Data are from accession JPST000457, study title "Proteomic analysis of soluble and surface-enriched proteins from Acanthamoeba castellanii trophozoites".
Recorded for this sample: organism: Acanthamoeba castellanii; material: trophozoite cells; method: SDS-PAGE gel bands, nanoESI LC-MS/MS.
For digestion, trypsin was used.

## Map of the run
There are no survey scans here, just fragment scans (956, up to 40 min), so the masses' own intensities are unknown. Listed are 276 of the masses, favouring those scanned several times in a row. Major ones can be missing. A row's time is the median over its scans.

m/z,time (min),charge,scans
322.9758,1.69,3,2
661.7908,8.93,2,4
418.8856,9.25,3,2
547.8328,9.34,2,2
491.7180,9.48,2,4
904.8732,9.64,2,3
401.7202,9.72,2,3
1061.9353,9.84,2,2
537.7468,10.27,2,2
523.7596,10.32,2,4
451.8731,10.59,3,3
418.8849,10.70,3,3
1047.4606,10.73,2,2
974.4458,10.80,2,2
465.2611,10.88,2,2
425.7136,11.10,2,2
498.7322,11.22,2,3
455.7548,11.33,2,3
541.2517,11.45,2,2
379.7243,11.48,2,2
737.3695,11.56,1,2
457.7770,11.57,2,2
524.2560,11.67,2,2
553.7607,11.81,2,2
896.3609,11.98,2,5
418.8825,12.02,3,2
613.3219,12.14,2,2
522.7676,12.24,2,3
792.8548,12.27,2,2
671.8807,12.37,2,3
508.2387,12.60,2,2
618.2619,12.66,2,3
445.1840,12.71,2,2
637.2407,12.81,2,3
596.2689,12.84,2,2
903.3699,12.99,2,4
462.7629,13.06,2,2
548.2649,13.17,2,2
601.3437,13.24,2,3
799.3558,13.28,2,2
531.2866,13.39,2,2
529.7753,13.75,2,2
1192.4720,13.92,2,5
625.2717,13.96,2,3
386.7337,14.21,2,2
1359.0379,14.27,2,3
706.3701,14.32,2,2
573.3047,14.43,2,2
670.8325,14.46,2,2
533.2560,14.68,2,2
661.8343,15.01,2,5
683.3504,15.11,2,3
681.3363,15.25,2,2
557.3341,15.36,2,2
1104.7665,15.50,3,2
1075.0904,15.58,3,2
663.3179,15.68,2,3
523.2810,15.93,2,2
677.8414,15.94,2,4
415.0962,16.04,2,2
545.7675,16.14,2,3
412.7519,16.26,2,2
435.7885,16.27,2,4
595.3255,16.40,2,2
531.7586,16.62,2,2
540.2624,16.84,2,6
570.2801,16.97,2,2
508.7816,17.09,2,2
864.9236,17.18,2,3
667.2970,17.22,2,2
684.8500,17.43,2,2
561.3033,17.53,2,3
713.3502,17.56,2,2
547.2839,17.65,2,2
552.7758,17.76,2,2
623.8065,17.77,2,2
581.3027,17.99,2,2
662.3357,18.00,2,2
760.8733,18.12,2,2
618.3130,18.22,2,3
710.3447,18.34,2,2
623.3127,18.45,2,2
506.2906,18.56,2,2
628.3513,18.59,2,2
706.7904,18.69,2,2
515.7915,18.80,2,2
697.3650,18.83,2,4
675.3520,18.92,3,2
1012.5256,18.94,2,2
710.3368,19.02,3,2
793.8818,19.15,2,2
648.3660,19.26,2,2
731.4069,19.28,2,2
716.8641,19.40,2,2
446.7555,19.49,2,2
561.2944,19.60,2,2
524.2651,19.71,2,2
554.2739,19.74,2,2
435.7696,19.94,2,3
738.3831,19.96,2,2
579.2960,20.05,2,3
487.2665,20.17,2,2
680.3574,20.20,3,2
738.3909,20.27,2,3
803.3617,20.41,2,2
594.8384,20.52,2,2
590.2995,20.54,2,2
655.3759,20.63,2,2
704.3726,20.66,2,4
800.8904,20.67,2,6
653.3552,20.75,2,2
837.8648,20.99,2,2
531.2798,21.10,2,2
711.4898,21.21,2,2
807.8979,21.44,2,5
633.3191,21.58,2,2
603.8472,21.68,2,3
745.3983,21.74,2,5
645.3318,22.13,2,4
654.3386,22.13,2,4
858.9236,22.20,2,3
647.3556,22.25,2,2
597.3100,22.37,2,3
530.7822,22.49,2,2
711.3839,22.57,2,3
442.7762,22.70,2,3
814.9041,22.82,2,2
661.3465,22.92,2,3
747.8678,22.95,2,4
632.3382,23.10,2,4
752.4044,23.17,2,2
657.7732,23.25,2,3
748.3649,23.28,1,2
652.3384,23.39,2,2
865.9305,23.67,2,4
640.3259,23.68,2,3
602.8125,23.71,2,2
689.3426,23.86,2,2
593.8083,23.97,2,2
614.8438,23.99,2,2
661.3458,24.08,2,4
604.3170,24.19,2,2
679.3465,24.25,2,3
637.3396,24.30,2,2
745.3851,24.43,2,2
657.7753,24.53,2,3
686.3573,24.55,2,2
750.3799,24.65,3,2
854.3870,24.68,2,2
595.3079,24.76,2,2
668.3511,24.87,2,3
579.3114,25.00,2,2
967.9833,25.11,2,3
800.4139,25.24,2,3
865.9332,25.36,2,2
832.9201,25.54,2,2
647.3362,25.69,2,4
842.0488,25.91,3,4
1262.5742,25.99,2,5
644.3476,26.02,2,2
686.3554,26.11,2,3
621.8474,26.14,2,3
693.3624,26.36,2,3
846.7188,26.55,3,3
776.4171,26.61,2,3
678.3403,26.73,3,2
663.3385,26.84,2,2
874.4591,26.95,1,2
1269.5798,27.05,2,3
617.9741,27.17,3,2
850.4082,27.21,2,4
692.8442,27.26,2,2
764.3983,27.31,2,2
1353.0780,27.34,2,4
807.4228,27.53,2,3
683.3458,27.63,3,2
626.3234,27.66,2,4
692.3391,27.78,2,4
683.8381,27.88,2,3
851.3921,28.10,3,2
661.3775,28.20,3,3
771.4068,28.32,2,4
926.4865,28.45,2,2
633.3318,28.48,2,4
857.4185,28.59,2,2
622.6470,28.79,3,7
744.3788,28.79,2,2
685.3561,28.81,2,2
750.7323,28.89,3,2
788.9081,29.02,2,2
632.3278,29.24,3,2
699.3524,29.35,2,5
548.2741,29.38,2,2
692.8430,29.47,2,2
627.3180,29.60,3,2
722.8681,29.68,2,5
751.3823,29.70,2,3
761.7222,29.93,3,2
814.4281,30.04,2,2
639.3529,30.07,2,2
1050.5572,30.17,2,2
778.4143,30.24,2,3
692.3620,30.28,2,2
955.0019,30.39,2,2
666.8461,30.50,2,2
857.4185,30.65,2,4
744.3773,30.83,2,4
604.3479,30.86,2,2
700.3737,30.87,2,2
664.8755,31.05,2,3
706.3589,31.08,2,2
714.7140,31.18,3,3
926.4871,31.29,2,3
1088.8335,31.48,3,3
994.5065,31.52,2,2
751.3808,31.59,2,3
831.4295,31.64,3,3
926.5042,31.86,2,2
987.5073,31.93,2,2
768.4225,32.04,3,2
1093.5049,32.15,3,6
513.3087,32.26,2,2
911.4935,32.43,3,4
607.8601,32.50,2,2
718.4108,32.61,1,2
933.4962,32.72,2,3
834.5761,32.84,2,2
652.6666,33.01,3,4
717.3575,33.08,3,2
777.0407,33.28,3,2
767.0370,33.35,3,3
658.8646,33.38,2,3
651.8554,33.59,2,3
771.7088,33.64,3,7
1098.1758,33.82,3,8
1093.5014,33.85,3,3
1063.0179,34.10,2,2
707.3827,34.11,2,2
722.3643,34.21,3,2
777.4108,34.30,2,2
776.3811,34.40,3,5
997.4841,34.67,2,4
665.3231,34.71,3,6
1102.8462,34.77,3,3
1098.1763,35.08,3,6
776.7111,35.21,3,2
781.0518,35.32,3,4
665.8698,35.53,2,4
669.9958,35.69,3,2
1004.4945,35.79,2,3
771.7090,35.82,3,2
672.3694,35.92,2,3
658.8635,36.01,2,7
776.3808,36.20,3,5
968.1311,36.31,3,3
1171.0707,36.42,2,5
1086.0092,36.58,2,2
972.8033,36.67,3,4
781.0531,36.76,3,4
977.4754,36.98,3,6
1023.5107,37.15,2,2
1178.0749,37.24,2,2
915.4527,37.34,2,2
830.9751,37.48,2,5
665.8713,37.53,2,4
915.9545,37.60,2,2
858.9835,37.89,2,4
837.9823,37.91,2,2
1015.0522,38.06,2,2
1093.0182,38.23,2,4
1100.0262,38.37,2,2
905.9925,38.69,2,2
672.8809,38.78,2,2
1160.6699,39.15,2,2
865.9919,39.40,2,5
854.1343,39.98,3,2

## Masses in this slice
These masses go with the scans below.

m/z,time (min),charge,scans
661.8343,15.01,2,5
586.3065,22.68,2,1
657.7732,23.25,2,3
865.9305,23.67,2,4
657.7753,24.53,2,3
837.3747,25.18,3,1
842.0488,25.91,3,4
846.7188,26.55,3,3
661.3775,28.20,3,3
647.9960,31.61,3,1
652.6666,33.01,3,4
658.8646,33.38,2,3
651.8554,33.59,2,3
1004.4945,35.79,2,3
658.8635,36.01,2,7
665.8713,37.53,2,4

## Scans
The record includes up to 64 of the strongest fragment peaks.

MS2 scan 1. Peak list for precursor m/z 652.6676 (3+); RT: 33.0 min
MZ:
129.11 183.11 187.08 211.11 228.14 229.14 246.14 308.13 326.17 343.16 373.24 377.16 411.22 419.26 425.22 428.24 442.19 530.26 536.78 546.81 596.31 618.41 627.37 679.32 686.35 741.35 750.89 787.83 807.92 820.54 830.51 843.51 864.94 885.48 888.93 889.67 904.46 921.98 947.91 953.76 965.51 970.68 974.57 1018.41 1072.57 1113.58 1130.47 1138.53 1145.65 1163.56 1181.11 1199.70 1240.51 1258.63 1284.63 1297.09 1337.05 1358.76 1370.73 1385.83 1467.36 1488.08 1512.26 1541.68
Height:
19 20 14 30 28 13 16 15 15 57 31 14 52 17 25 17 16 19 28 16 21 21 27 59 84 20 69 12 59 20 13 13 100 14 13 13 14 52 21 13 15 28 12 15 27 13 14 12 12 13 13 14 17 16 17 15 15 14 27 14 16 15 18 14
Assignment: LNDLEDALQQAKE[Methyl]DLAR, probability 20%; LNDLEDALQQAKED[Methyl]LAR, probability 10%
Assignments (first sequence): y9+ = 1072.57, y9++ = 536.78, y12++ = 686.35, y13++ = 750.89, y15++ = 864.94, y16++ = 921.98, b2+ = 228.14, b3+ = 343.16, b2-NH3+ = 211.11

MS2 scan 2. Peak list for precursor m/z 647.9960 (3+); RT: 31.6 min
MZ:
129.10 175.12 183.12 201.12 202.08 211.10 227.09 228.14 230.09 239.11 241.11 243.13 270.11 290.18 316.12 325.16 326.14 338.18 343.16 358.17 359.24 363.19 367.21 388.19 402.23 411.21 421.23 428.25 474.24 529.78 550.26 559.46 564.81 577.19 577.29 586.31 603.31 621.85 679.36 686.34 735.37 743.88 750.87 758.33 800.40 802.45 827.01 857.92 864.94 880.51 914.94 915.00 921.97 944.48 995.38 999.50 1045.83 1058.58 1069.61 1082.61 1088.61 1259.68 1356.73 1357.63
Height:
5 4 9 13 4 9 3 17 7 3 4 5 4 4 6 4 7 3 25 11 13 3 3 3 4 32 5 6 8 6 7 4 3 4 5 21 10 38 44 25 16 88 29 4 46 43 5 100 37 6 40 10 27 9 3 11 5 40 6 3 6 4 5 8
Assignment: LNDLEDALQQAKEDLAR, probability 99%
Assignments: y1+ = 175.12, y3+ = 359.24, y5+ = 603.31, y7+ = 802.45, y9++ = 529.78, y11++ = 621.85, y12++ = 679.36, y13++ = 743.88, y15++ = 857.92, y16++ = 914.94, b2+ = 228.14, b3+ = 343.16, y13-NH3++ = 735.37, b2-NH3+ = 211.10, b3-NH3+ = 326.14, internal LE = 243.13

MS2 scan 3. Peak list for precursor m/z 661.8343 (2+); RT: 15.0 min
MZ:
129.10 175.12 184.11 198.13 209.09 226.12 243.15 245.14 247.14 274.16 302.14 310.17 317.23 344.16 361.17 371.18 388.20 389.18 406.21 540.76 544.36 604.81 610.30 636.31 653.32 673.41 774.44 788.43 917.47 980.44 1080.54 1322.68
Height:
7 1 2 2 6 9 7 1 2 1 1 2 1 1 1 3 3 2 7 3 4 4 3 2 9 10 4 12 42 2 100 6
Assignment: NKYEDEINK[Methyl]R, probability 85%
Assignments: y1+ = 175.12, y2+ = 317.23, y4+ = 544.36, y5+ = 673.41, y6+ = 788.43, y7+ = 917.47, y8+ = 1080.54, y8++ = 540.76, y9++ = 604.81, b2+ = 243.15, b3+ = 406.21, b2-NH3+ = 226.12, b3-H2O+ = 388.20, b3-NH3+ = 389.18, prec-NH3++ = 653.32, prec+ = 1322.68

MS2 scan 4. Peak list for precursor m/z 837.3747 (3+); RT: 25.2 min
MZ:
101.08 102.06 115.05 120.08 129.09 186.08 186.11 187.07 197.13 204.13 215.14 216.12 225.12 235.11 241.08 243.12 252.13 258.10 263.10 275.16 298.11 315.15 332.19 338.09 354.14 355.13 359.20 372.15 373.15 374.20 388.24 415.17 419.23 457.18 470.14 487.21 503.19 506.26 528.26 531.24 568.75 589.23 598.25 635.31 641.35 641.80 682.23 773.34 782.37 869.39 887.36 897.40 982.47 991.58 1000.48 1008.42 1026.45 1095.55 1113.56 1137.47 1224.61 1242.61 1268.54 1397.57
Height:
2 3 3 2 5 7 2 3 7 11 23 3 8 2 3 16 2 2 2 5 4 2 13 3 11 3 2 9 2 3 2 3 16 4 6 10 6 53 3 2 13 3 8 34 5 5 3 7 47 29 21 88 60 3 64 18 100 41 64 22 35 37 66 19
Assignment: EIETYHNLLEGGQEDFESSGAGK, probability 99%
Assignments: y2+ = 204.13, y4+ = 332.19, y5+ = 419.23, y6+ = 506.26, y7+ = 635.31, y8+ = 782.37, y9+ = 897.40, y10+ = 1026.45, y13+ = 1268.54, y14+ = 1397.57, y17++ = 869.39, b6+ = 773.34, b8+ = 1000.48, b9+ = 1113.56, b10+ = 1242.61, y10-H2O+ = 1008.42, y11-NH3+ = 1137.47, y11-H2O++ = 568.75, b2-H2O+ = 225.12, b8-H2O+ = 982.47, b9-H2O+ = 1095.55, b11-NH3++ = 641.80, a2+ = 215.14, internal EG = 187.07, internal EGGQ = 372.15, internal YHNL = 528.26

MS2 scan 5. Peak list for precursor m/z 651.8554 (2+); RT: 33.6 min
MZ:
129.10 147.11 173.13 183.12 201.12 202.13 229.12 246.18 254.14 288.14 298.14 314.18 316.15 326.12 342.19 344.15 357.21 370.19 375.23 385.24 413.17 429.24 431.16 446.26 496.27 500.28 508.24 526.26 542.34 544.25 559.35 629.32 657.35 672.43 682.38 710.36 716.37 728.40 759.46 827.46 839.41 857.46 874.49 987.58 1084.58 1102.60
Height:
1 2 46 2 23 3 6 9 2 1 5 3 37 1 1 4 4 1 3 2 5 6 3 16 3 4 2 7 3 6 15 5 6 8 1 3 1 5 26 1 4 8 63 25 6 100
Assignment: SLDLDSIIAEVK, probability 99%
Assignments: y1+ = 147.11, y2+ = 246.18, y3+ = 375.23, y4+ = 446.26, y5+ = 559.35, y6+ = 672.43, y7+ = 759.46, y8+ = 874.49, y9+ = 987.58, y10+ = 1102.60, b2+ = 201.12, b3+ = 316.15, b4+ = 429.24, b5+ = 544.25, b8+ = 857.46, y1-H2O+ = 129.10, y3-H2O+ = 357.21, y10-H2O+ = 1084.58, b3-H2O+ = 298.14, b5-H2O+ = 526.26, a2+ = 173.13, internal LD = 229.12, internal DLD = 344.15

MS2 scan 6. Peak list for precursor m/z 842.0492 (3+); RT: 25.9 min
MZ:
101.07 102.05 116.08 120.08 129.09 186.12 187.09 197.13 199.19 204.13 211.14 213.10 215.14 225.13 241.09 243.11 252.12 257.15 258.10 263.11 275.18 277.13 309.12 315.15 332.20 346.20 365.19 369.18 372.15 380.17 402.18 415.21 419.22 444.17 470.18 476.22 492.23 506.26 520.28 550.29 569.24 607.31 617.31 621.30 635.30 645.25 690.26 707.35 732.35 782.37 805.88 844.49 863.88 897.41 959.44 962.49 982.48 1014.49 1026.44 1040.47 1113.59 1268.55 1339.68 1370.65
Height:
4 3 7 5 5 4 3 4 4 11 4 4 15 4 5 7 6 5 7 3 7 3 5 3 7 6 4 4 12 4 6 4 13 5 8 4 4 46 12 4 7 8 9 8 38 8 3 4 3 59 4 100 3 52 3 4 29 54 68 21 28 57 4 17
Against scan 4, this peptide measures about 14.02 Da heavier. The peaks in common include scan 4's y2+, y5+, y6+, y7+, y8+, y9+, y10+ and y13+. Moved by the same mass: that scan's b8+ to 1014.49.
Assignment: E[Methyl]IETYHNLLEGGQEDFESSGAGK, probability 70%; EIE[Methyl]TYHNLLEGGQEDFESSGAGK, probability 15%
Assignments (first sequence): y2+ = 204.13, y5+ = 419.22, y6+ = 506.26, y7+ = 635.30, y8+ = 782.37, y9+ = 897.41, y10+ = 1026.44, y13+ = 1268.55, b2+ = 257.15, b8+ = 1014.49, b12+ = 1370.65, y11-NH3++ = 569.24, b14-NH3++ = 805.88, internal GGQ = 243.11, internal HNL = 365.19, internal EGGQ = 372.15, imm(Q) = 101.07, imm(F) = 120.08

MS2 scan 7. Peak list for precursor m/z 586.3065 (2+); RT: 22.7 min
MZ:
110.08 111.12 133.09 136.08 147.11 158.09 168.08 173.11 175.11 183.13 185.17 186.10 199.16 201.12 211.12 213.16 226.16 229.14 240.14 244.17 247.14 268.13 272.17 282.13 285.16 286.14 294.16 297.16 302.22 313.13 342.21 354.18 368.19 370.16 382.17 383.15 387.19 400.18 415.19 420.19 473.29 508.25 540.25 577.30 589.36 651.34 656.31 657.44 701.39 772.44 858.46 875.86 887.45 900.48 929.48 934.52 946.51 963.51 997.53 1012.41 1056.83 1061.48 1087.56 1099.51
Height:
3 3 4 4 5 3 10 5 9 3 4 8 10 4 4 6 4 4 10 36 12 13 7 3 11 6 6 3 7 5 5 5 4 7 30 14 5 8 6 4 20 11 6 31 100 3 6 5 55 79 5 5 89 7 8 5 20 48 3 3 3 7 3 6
Assignment: QGVDAD[Methyl]INGLR, probability 30%; QGVDADINGLR[Methyl], probability 25%
Assignments (first sequence): y6+ = 701.39, y7+ = 772.44, y8+ = 887.45, b3+ = 285.16, b4+ = 400.18, b2-H2O+ = 168.08, b3-NH3+ = 268.13, b4-H2O+ = 382.17, a2+ = 158.09, prec-H2O++ = 577.30, internal VDA = 286.14

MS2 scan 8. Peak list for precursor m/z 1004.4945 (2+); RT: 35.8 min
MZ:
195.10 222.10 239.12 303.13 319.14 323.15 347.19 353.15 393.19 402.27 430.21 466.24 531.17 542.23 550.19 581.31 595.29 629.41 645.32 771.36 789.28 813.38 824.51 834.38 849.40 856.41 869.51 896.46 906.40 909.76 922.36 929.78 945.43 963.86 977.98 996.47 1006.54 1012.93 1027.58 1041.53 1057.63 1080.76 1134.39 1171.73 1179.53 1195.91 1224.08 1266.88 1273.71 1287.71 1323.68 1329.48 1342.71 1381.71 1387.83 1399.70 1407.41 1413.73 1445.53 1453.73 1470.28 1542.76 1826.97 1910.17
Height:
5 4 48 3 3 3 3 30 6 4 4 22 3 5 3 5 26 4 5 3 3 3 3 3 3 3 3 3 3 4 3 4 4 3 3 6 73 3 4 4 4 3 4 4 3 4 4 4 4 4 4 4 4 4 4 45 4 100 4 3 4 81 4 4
Assignment: none found

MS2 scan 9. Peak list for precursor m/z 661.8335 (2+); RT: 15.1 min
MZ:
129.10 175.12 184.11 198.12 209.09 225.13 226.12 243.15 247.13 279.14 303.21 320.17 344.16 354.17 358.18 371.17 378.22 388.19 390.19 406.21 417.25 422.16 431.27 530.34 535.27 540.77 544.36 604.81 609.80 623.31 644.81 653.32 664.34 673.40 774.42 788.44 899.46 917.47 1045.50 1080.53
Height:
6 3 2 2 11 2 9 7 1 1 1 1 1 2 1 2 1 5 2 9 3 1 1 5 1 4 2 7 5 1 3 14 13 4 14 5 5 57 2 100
Same precursor as scan 3 and at about the same time. A modification may sit on another residue here, which would move the fragments between the two sites. The peaks in common include that scan's b2+, b3+, y1+, y7+, y8+, y8++ and y9++.
Assignment: NKYE[Methyl]DEINKR, probability 65%; NKYEDE[Methyl]INKR, probability 25%
Assignments (first sequence): y1+ = 175.12, y2+ = 303.21, y3+ = 417.25, y4+ = 530.34, y6+ = 774.42, y7+ = 917.47, y8+ = 1080.53, y8++ = 540.77, y9++ = 604.81, b2+ = 243.15, b3+ = 406.21, y7-H2O+ = 899.46, b2-H2O+ = 225.13, b2-NH3+ = 226.12, b3-H2O+ = 388.19, a3+ = 378.22, prec-NH3++ = 653.32

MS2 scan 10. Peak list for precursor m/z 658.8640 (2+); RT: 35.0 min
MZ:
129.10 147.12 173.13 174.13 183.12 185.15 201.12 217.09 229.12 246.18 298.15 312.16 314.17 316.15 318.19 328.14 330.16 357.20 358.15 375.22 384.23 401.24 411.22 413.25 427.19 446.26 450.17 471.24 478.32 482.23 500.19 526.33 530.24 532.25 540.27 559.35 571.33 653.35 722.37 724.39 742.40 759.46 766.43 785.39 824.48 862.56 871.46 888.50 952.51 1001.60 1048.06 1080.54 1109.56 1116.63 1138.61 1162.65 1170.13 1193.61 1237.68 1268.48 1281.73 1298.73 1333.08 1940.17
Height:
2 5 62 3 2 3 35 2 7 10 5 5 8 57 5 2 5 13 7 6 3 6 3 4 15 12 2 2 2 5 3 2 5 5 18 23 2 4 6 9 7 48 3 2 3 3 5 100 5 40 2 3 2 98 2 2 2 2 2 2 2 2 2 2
Assignment: no confident match

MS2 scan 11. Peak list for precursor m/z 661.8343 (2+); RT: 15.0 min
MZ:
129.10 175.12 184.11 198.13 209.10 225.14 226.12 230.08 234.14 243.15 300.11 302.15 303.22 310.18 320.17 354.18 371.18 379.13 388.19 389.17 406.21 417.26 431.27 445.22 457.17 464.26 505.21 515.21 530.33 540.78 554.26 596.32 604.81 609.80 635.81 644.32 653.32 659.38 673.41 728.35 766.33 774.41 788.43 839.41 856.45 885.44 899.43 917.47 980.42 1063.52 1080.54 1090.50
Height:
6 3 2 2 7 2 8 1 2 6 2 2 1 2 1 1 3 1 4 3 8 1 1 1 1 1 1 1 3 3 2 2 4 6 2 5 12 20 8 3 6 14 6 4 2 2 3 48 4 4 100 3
Same precursor as scan 3 and at about the same time. A modification may sit on another residue here, which would move the fragments between the two sites. Shared peaks include scan 3's b2+, b3+, y7+ and y8+.
Assignment: NKYE[Methyl]DEINKR, probability 70%; NKYED[Methyl]EINKR, probability 10%; NKYEDE[Methyl]INKR, probability 5%
Assignments (first sequence): y2+ = 303.22, y3+ = 417.26, y5+ = 659.38, y6+ = 774.41, y7+ = 917.47, y8+ = 1080.54, y8++ = 540.78, b2+ = 243.15, b3+ = 406.21, y8-NH3+ = 1063.52, b2-H2O+ = 225.14, b2-NH3+ = 226.12

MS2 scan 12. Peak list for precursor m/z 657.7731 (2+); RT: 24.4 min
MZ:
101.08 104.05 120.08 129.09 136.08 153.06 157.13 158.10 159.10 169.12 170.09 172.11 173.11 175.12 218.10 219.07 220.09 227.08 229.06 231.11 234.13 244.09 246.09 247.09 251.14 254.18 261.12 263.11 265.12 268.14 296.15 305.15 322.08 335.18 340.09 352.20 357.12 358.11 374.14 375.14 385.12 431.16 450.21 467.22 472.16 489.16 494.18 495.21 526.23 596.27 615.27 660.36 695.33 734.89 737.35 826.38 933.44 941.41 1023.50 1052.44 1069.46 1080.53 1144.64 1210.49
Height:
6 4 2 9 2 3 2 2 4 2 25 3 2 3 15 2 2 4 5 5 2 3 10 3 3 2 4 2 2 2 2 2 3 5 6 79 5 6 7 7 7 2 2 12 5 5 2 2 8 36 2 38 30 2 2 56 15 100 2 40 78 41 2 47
Assignment: NMQDMVEDYR[Methyl], probability 80%; NMQDMVED[Methyl]YR, probability 5%
Assignments (first sequence): y2+ = 352.20, y3+ = 467.22, y4+ = 596.27, y5+ = 695.33, y6+ = 826.38, y7+ = 941.41, y8+ = 1069.46, b2+ = 246.09, y1-NH3+ = 172.11, y8-NH3+ = 1052.44, y8-H2O++ = 526.23, b2-NH3+ = 229.06, b3-NH3+ = 357.12, a2+ = 218.10, internal QD = 244.09, imm(M) = 104.05, imm(Y) = 136.08

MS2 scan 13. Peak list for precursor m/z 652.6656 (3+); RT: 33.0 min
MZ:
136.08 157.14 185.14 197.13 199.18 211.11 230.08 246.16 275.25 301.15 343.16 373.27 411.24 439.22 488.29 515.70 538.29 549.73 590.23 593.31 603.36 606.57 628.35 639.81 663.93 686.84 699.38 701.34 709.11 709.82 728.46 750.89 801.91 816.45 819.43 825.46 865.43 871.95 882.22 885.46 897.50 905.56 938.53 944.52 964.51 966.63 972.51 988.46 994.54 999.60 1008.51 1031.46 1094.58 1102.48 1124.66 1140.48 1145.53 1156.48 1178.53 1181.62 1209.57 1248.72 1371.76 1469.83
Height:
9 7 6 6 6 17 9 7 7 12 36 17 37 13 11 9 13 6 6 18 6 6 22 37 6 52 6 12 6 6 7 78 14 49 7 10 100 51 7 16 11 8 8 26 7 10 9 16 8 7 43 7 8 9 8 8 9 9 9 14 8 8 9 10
Assignment: LNDLEDALQQAKED[Methyl]LAR, probability 25%; LNDLEDALQQAKE[Methyl]DLAR, probability 10%
Assignments (first sequence): y2+ = 246.16, y8+ = 944.52, y13++ = 750.89, b3+ = 343.16, b2-NH3+ = 211.11, b4-NH3+ = 439.22

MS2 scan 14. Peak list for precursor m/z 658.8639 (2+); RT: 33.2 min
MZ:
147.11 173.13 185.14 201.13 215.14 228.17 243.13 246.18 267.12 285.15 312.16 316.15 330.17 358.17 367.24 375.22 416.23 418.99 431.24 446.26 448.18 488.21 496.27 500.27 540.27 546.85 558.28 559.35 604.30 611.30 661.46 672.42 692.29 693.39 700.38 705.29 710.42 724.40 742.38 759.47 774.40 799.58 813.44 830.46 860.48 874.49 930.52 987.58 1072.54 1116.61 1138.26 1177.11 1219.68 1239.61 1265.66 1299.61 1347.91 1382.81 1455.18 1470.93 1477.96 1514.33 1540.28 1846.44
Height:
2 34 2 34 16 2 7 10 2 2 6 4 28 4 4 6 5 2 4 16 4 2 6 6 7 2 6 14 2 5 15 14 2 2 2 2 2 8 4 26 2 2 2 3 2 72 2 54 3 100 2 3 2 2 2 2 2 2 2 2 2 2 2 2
Assignment: no reliable match

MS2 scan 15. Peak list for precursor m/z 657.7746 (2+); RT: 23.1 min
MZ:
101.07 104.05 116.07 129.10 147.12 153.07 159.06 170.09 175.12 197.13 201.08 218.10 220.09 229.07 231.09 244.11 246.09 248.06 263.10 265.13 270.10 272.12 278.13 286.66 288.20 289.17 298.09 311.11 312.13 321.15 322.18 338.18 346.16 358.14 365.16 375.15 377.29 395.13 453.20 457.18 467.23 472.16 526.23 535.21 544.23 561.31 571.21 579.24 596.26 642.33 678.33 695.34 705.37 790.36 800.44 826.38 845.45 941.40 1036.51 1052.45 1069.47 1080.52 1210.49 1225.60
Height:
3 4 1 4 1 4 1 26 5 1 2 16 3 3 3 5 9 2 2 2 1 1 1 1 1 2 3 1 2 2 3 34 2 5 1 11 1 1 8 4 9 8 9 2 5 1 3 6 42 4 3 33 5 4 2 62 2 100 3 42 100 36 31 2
Assignment: no peptide assigned

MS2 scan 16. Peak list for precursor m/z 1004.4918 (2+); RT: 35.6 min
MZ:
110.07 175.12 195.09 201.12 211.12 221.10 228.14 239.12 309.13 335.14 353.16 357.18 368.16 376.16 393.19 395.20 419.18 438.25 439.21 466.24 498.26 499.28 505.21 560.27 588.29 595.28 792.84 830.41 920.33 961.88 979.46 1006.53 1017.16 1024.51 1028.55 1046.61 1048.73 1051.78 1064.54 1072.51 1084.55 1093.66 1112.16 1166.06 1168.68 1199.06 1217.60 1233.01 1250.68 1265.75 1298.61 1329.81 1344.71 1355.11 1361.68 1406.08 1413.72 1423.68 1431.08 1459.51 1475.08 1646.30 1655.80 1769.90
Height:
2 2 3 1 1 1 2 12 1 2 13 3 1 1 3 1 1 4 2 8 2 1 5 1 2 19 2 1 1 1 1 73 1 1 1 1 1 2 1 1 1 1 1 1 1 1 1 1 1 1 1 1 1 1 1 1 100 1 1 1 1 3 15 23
Assignment: THNLEPYFE[Methyl]SFINNLR, probability 35%
Assignments: y1+ = 175.12, y8+ = 1006.53, y11+ = 1413.72, y14+ = 1769.90, b2+ = 239.12, b3+ = 353.16, b4+ = 466.24, b5+ = 595.28, b3-H2O+ = 335.14, internal NLE = 357.18, imm(H) = 110.07

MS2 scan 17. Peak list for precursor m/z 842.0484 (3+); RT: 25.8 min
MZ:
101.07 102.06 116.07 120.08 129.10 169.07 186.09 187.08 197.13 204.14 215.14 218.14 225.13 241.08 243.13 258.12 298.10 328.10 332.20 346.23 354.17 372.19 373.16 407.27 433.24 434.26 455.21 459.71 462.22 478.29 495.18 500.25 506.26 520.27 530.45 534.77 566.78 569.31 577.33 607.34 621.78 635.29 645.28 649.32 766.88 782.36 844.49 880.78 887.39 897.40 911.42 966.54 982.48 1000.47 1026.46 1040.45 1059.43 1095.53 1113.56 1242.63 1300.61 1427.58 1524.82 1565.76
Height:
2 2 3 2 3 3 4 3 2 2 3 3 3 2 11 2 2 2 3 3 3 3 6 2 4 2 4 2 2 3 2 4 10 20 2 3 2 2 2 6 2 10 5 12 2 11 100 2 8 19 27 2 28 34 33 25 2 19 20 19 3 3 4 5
Assignment: unknown

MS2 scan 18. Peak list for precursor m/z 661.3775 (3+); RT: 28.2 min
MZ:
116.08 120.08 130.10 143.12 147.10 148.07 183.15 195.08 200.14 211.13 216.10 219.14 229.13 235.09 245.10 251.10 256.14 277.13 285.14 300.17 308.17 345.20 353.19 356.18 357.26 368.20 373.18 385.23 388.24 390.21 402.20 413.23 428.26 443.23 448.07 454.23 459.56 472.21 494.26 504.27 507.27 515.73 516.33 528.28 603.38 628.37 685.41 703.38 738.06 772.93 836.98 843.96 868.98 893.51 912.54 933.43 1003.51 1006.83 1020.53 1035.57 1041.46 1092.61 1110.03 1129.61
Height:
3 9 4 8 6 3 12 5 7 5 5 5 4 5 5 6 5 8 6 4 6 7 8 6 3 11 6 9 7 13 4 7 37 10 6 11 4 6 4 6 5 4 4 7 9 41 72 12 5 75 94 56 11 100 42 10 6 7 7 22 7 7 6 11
Assignment: no reliable match

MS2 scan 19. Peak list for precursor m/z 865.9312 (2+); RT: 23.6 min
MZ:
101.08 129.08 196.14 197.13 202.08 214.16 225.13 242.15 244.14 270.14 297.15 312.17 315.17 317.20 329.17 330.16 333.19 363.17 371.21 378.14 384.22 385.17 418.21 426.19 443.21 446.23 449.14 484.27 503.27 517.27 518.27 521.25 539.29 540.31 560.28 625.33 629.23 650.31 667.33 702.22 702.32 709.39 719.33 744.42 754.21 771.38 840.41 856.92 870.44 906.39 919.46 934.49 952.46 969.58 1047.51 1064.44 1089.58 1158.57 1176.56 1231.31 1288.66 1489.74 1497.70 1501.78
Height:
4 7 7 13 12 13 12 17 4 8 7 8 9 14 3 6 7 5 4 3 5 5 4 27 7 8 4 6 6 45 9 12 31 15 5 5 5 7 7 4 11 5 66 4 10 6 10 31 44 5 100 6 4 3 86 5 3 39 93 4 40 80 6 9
Assignment: QISNLQQSISDAEQR[Methyl], probability 70%; QISNLQQSISDAE[Methyl]QR, probability 20%
Assignments (first sequence): y2+ = 317.20, y3+ = 446.23, y4+ = 517.27, y6+ = 719.33, y8+ = 919.46, y9+ = 1047.51, y11+ = 1288.66, y13+ = 1489.74, b2+ = 242.15, b2-NH3+ = 225.13, b4-NH3+ = 426.19, b5-NH3+ = 539.29, b6-NH3+ = 667.33, a2+ = 214.16, prec-H2O++ = 856.92, internal SN = 202.08

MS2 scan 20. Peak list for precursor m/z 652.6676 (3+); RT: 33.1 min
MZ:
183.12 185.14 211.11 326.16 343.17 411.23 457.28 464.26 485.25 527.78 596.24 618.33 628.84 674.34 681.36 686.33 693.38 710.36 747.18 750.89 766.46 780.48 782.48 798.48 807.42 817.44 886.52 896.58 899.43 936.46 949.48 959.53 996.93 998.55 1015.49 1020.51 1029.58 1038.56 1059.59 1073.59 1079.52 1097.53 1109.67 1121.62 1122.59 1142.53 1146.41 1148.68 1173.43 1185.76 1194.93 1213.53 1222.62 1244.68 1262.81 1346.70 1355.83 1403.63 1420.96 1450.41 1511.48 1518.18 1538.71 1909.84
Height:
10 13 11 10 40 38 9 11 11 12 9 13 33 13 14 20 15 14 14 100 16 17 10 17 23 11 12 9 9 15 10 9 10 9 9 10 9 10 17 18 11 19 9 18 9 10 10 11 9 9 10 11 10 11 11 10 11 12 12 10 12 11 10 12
Assignment: unassigned

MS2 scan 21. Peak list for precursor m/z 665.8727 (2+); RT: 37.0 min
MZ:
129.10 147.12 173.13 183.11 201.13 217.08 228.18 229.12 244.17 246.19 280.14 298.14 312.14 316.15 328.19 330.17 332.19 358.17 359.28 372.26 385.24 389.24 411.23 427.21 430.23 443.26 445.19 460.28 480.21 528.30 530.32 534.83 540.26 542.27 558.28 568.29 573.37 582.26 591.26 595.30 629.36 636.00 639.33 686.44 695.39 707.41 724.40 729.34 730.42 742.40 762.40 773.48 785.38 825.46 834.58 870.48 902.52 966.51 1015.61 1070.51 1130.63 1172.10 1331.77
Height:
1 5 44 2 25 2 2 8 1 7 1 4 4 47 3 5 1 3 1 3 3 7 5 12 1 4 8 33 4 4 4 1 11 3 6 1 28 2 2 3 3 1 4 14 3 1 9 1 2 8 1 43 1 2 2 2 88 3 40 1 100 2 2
Assignment: none found

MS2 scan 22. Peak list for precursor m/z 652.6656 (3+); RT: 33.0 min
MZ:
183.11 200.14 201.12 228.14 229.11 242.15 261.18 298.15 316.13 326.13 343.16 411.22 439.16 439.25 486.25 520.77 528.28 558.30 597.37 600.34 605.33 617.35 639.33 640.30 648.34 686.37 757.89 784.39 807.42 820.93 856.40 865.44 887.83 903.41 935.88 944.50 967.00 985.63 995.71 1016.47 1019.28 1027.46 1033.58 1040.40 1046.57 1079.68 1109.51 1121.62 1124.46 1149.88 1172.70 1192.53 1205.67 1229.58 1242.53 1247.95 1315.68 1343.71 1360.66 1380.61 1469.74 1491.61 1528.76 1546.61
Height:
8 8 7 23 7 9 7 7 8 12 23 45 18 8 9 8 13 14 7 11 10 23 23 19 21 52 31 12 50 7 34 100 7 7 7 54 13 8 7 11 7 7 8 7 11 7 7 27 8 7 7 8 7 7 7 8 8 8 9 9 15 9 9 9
Assignment: unassigned

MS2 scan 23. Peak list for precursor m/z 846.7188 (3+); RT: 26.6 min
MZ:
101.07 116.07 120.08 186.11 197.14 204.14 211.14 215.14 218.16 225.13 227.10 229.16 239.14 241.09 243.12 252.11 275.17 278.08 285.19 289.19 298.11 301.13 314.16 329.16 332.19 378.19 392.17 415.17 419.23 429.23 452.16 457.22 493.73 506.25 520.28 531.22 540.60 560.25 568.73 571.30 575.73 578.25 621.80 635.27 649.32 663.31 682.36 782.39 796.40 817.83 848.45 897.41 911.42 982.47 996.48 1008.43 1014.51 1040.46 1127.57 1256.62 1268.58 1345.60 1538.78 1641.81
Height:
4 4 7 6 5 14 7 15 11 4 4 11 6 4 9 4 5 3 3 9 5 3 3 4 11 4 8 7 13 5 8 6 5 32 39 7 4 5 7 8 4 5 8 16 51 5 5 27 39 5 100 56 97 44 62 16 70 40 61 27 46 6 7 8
Assignment: E[Methyl]IETYHNLLEGGQEDFE[Methyl]SSGAGK, probability 30%; EIE[Methyl]TYHNLLEGGQEDFE[Methyl]SSGAGK, probability 10%
Assignments (first sequence): y2+ = 204.14, y3+ = 275.17, y4+ = 332.19, y5+ = 419.23, y6+ = 506.25, y7+ = 649.32, y9+ = 911.42, y10+ = 1040.46, b9+ = 1127.57, b10+ = 1256.62, b2-H2O+ = 239.14, b8-H2O+ = 996.48, b17-NH3++ = 1008.43, a1+ = 116.07, internal ETYH = 531.22, imm(F) = 120.08

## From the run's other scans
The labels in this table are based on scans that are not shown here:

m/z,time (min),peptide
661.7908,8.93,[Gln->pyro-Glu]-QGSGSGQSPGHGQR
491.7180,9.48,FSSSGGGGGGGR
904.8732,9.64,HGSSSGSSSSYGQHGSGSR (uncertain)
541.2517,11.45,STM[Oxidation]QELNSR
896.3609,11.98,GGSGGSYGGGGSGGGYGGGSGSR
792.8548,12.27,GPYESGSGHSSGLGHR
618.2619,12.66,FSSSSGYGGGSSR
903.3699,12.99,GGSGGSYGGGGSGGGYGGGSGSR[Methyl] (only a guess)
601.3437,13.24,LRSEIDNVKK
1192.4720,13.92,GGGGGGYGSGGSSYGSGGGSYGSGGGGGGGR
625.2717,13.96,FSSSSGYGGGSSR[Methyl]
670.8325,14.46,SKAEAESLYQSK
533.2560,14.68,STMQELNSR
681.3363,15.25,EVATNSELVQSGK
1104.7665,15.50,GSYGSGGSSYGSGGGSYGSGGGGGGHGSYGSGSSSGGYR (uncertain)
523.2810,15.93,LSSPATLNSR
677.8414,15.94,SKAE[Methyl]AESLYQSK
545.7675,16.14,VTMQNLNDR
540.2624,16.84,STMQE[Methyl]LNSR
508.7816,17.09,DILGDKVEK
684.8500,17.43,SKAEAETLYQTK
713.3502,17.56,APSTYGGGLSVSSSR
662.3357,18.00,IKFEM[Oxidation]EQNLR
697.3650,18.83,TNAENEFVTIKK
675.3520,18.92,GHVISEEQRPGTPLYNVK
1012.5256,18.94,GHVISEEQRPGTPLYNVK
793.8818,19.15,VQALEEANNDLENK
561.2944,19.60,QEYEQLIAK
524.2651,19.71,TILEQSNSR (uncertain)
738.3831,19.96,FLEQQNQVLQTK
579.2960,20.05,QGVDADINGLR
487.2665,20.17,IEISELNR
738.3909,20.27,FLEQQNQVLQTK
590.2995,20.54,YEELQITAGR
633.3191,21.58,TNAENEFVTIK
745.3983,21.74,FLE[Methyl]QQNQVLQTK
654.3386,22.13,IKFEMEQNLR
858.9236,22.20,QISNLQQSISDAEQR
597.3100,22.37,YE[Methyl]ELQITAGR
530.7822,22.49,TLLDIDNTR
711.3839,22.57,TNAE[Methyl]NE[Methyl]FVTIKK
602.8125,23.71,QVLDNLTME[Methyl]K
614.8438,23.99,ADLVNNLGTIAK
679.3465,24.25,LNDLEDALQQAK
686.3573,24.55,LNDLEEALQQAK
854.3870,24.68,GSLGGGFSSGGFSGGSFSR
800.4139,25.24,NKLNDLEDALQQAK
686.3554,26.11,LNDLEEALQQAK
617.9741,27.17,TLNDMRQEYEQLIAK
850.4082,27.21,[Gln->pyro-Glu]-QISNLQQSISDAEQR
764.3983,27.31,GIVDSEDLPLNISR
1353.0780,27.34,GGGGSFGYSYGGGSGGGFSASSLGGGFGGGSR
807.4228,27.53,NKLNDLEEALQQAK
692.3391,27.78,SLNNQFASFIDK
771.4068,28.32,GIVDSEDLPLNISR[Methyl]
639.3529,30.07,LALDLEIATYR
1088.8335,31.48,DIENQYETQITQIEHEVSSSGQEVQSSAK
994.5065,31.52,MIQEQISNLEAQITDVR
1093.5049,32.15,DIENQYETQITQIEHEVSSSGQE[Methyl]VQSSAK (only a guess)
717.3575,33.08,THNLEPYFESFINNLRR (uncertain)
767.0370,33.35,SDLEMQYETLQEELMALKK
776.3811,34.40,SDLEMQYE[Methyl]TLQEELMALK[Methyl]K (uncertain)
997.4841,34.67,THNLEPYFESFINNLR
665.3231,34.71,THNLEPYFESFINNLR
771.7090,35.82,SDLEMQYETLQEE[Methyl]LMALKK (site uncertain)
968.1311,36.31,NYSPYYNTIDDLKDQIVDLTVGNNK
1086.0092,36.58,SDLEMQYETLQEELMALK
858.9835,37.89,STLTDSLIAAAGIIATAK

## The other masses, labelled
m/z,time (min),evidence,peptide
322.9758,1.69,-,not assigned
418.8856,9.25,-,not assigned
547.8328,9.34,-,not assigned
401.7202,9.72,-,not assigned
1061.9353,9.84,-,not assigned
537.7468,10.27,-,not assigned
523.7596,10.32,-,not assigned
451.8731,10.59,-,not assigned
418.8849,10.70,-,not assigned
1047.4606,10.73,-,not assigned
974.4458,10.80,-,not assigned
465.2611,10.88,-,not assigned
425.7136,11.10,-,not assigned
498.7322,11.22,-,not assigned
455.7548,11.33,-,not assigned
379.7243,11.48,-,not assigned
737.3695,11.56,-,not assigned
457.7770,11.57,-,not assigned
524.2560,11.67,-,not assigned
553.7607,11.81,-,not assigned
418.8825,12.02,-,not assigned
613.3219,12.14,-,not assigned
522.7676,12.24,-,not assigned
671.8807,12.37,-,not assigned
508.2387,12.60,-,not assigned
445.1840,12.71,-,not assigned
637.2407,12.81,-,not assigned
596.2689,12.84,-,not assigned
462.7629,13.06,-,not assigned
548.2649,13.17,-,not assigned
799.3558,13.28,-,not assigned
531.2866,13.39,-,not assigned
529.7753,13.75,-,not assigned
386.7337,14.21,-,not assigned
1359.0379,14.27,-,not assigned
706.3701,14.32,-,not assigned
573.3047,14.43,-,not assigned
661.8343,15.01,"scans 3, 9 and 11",NKYEDEINK[Methyl]R
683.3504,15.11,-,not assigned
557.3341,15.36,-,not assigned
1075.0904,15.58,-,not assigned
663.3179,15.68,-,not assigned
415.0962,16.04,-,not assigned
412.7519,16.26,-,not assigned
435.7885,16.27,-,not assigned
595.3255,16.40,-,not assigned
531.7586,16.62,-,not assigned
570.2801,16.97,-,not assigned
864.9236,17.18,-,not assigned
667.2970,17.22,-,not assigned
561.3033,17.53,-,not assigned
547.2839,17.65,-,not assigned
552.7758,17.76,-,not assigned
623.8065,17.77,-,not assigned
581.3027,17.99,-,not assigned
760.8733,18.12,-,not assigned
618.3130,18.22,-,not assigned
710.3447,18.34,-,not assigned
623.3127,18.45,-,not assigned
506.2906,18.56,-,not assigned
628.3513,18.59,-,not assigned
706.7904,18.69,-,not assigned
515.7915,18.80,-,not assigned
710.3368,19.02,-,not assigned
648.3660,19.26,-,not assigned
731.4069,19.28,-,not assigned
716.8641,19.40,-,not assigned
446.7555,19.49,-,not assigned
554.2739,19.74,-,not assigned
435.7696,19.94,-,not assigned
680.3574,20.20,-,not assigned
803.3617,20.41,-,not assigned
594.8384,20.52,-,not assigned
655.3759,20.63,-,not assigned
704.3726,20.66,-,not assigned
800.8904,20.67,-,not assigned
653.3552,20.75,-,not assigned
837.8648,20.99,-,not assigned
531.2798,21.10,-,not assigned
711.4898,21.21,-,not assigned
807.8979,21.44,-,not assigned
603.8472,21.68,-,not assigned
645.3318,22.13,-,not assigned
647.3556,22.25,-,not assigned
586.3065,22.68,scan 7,QGVDAD[Methyl]INGLR (only a guess)
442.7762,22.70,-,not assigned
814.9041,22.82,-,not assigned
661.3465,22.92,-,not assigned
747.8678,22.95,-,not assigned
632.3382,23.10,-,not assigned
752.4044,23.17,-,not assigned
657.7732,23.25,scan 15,not assigned
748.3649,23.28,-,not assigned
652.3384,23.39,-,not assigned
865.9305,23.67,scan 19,QISNLQQSISDAEQR[Methyl] (site uncertain)
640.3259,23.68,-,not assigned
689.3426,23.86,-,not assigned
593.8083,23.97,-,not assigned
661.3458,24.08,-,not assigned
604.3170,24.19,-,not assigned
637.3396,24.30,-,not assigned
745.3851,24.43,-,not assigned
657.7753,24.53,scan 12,NMQDMVEDYR[Methyl] (site uncertain)
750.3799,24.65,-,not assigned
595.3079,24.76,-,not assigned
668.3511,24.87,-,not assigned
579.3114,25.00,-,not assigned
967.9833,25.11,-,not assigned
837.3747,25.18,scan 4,EIETYHNLLEGGQEDFESSGAGK
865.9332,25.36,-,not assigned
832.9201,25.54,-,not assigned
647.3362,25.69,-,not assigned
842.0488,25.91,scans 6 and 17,E[Methyl]IETYHNLLEGGQEDFESSGAGK (site uncertain)
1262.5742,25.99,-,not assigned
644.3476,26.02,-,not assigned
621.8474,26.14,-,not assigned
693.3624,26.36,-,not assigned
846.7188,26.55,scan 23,E[Methyl]IETYHNLLEGGQEDFE[Methyl]SSGAGK (only a guess)
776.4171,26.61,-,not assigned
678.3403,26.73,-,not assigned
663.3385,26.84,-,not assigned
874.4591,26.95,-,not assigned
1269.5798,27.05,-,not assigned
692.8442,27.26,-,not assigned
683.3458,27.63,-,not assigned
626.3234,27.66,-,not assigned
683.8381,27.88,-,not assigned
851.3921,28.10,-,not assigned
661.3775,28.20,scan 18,not assigned
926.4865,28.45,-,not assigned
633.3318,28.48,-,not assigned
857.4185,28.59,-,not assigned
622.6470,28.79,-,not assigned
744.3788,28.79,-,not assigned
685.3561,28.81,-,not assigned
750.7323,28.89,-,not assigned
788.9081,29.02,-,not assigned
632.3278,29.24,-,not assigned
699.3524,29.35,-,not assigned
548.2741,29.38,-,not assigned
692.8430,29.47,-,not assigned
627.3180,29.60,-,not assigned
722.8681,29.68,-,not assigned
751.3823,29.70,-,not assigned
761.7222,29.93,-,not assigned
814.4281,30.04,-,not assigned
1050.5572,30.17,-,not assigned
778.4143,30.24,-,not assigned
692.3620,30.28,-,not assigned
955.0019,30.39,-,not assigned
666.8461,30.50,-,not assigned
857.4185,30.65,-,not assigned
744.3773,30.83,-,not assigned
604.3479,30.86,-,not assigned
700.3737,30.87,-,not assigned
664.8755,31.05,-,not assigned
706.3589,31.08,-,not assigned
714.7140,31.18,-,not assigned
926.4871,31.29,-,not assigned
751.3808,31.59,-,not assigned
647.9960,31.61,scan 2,LNDLEDALQQAKEDLAR
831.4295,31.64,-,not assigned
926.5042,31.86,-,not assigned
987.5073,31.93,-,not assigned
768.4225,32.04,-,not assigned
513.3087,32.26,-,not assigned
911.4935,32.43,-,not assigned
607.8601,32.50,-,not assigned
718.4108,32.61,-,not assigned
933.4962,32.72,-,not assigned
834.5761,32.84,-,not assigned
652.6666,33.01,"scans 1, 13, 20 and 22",LNDLEDALQQAKED[Methyl]LAR (only a guess)
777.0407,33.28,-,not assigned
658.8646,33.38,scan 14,not assigned
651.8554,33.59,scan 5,SLDLDSIIAEVK
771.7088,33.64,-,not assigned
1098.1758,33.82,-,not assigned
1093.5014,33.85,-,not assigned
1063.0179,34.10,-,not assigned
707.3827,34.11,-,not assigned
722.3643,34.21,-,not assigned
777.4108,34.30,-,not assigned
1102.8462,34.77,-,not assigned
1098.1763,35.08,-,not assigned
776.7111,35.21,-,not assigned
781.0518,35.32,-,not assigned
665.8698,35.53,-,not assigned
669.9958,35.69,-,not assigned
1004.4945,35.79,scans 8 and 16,THNLEPYFE[Methyl]SFINNLR (only a guess)
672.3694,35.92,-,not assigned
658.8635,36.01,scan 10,not assigned
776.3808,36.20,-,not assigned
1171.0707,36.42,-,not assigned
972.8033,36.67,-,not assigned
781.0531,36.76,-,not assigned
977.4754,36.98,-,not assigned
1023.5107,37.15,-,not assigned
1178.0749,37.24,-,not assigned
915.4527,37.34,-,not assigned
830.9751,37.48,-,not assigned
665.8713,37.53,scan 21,not assigned
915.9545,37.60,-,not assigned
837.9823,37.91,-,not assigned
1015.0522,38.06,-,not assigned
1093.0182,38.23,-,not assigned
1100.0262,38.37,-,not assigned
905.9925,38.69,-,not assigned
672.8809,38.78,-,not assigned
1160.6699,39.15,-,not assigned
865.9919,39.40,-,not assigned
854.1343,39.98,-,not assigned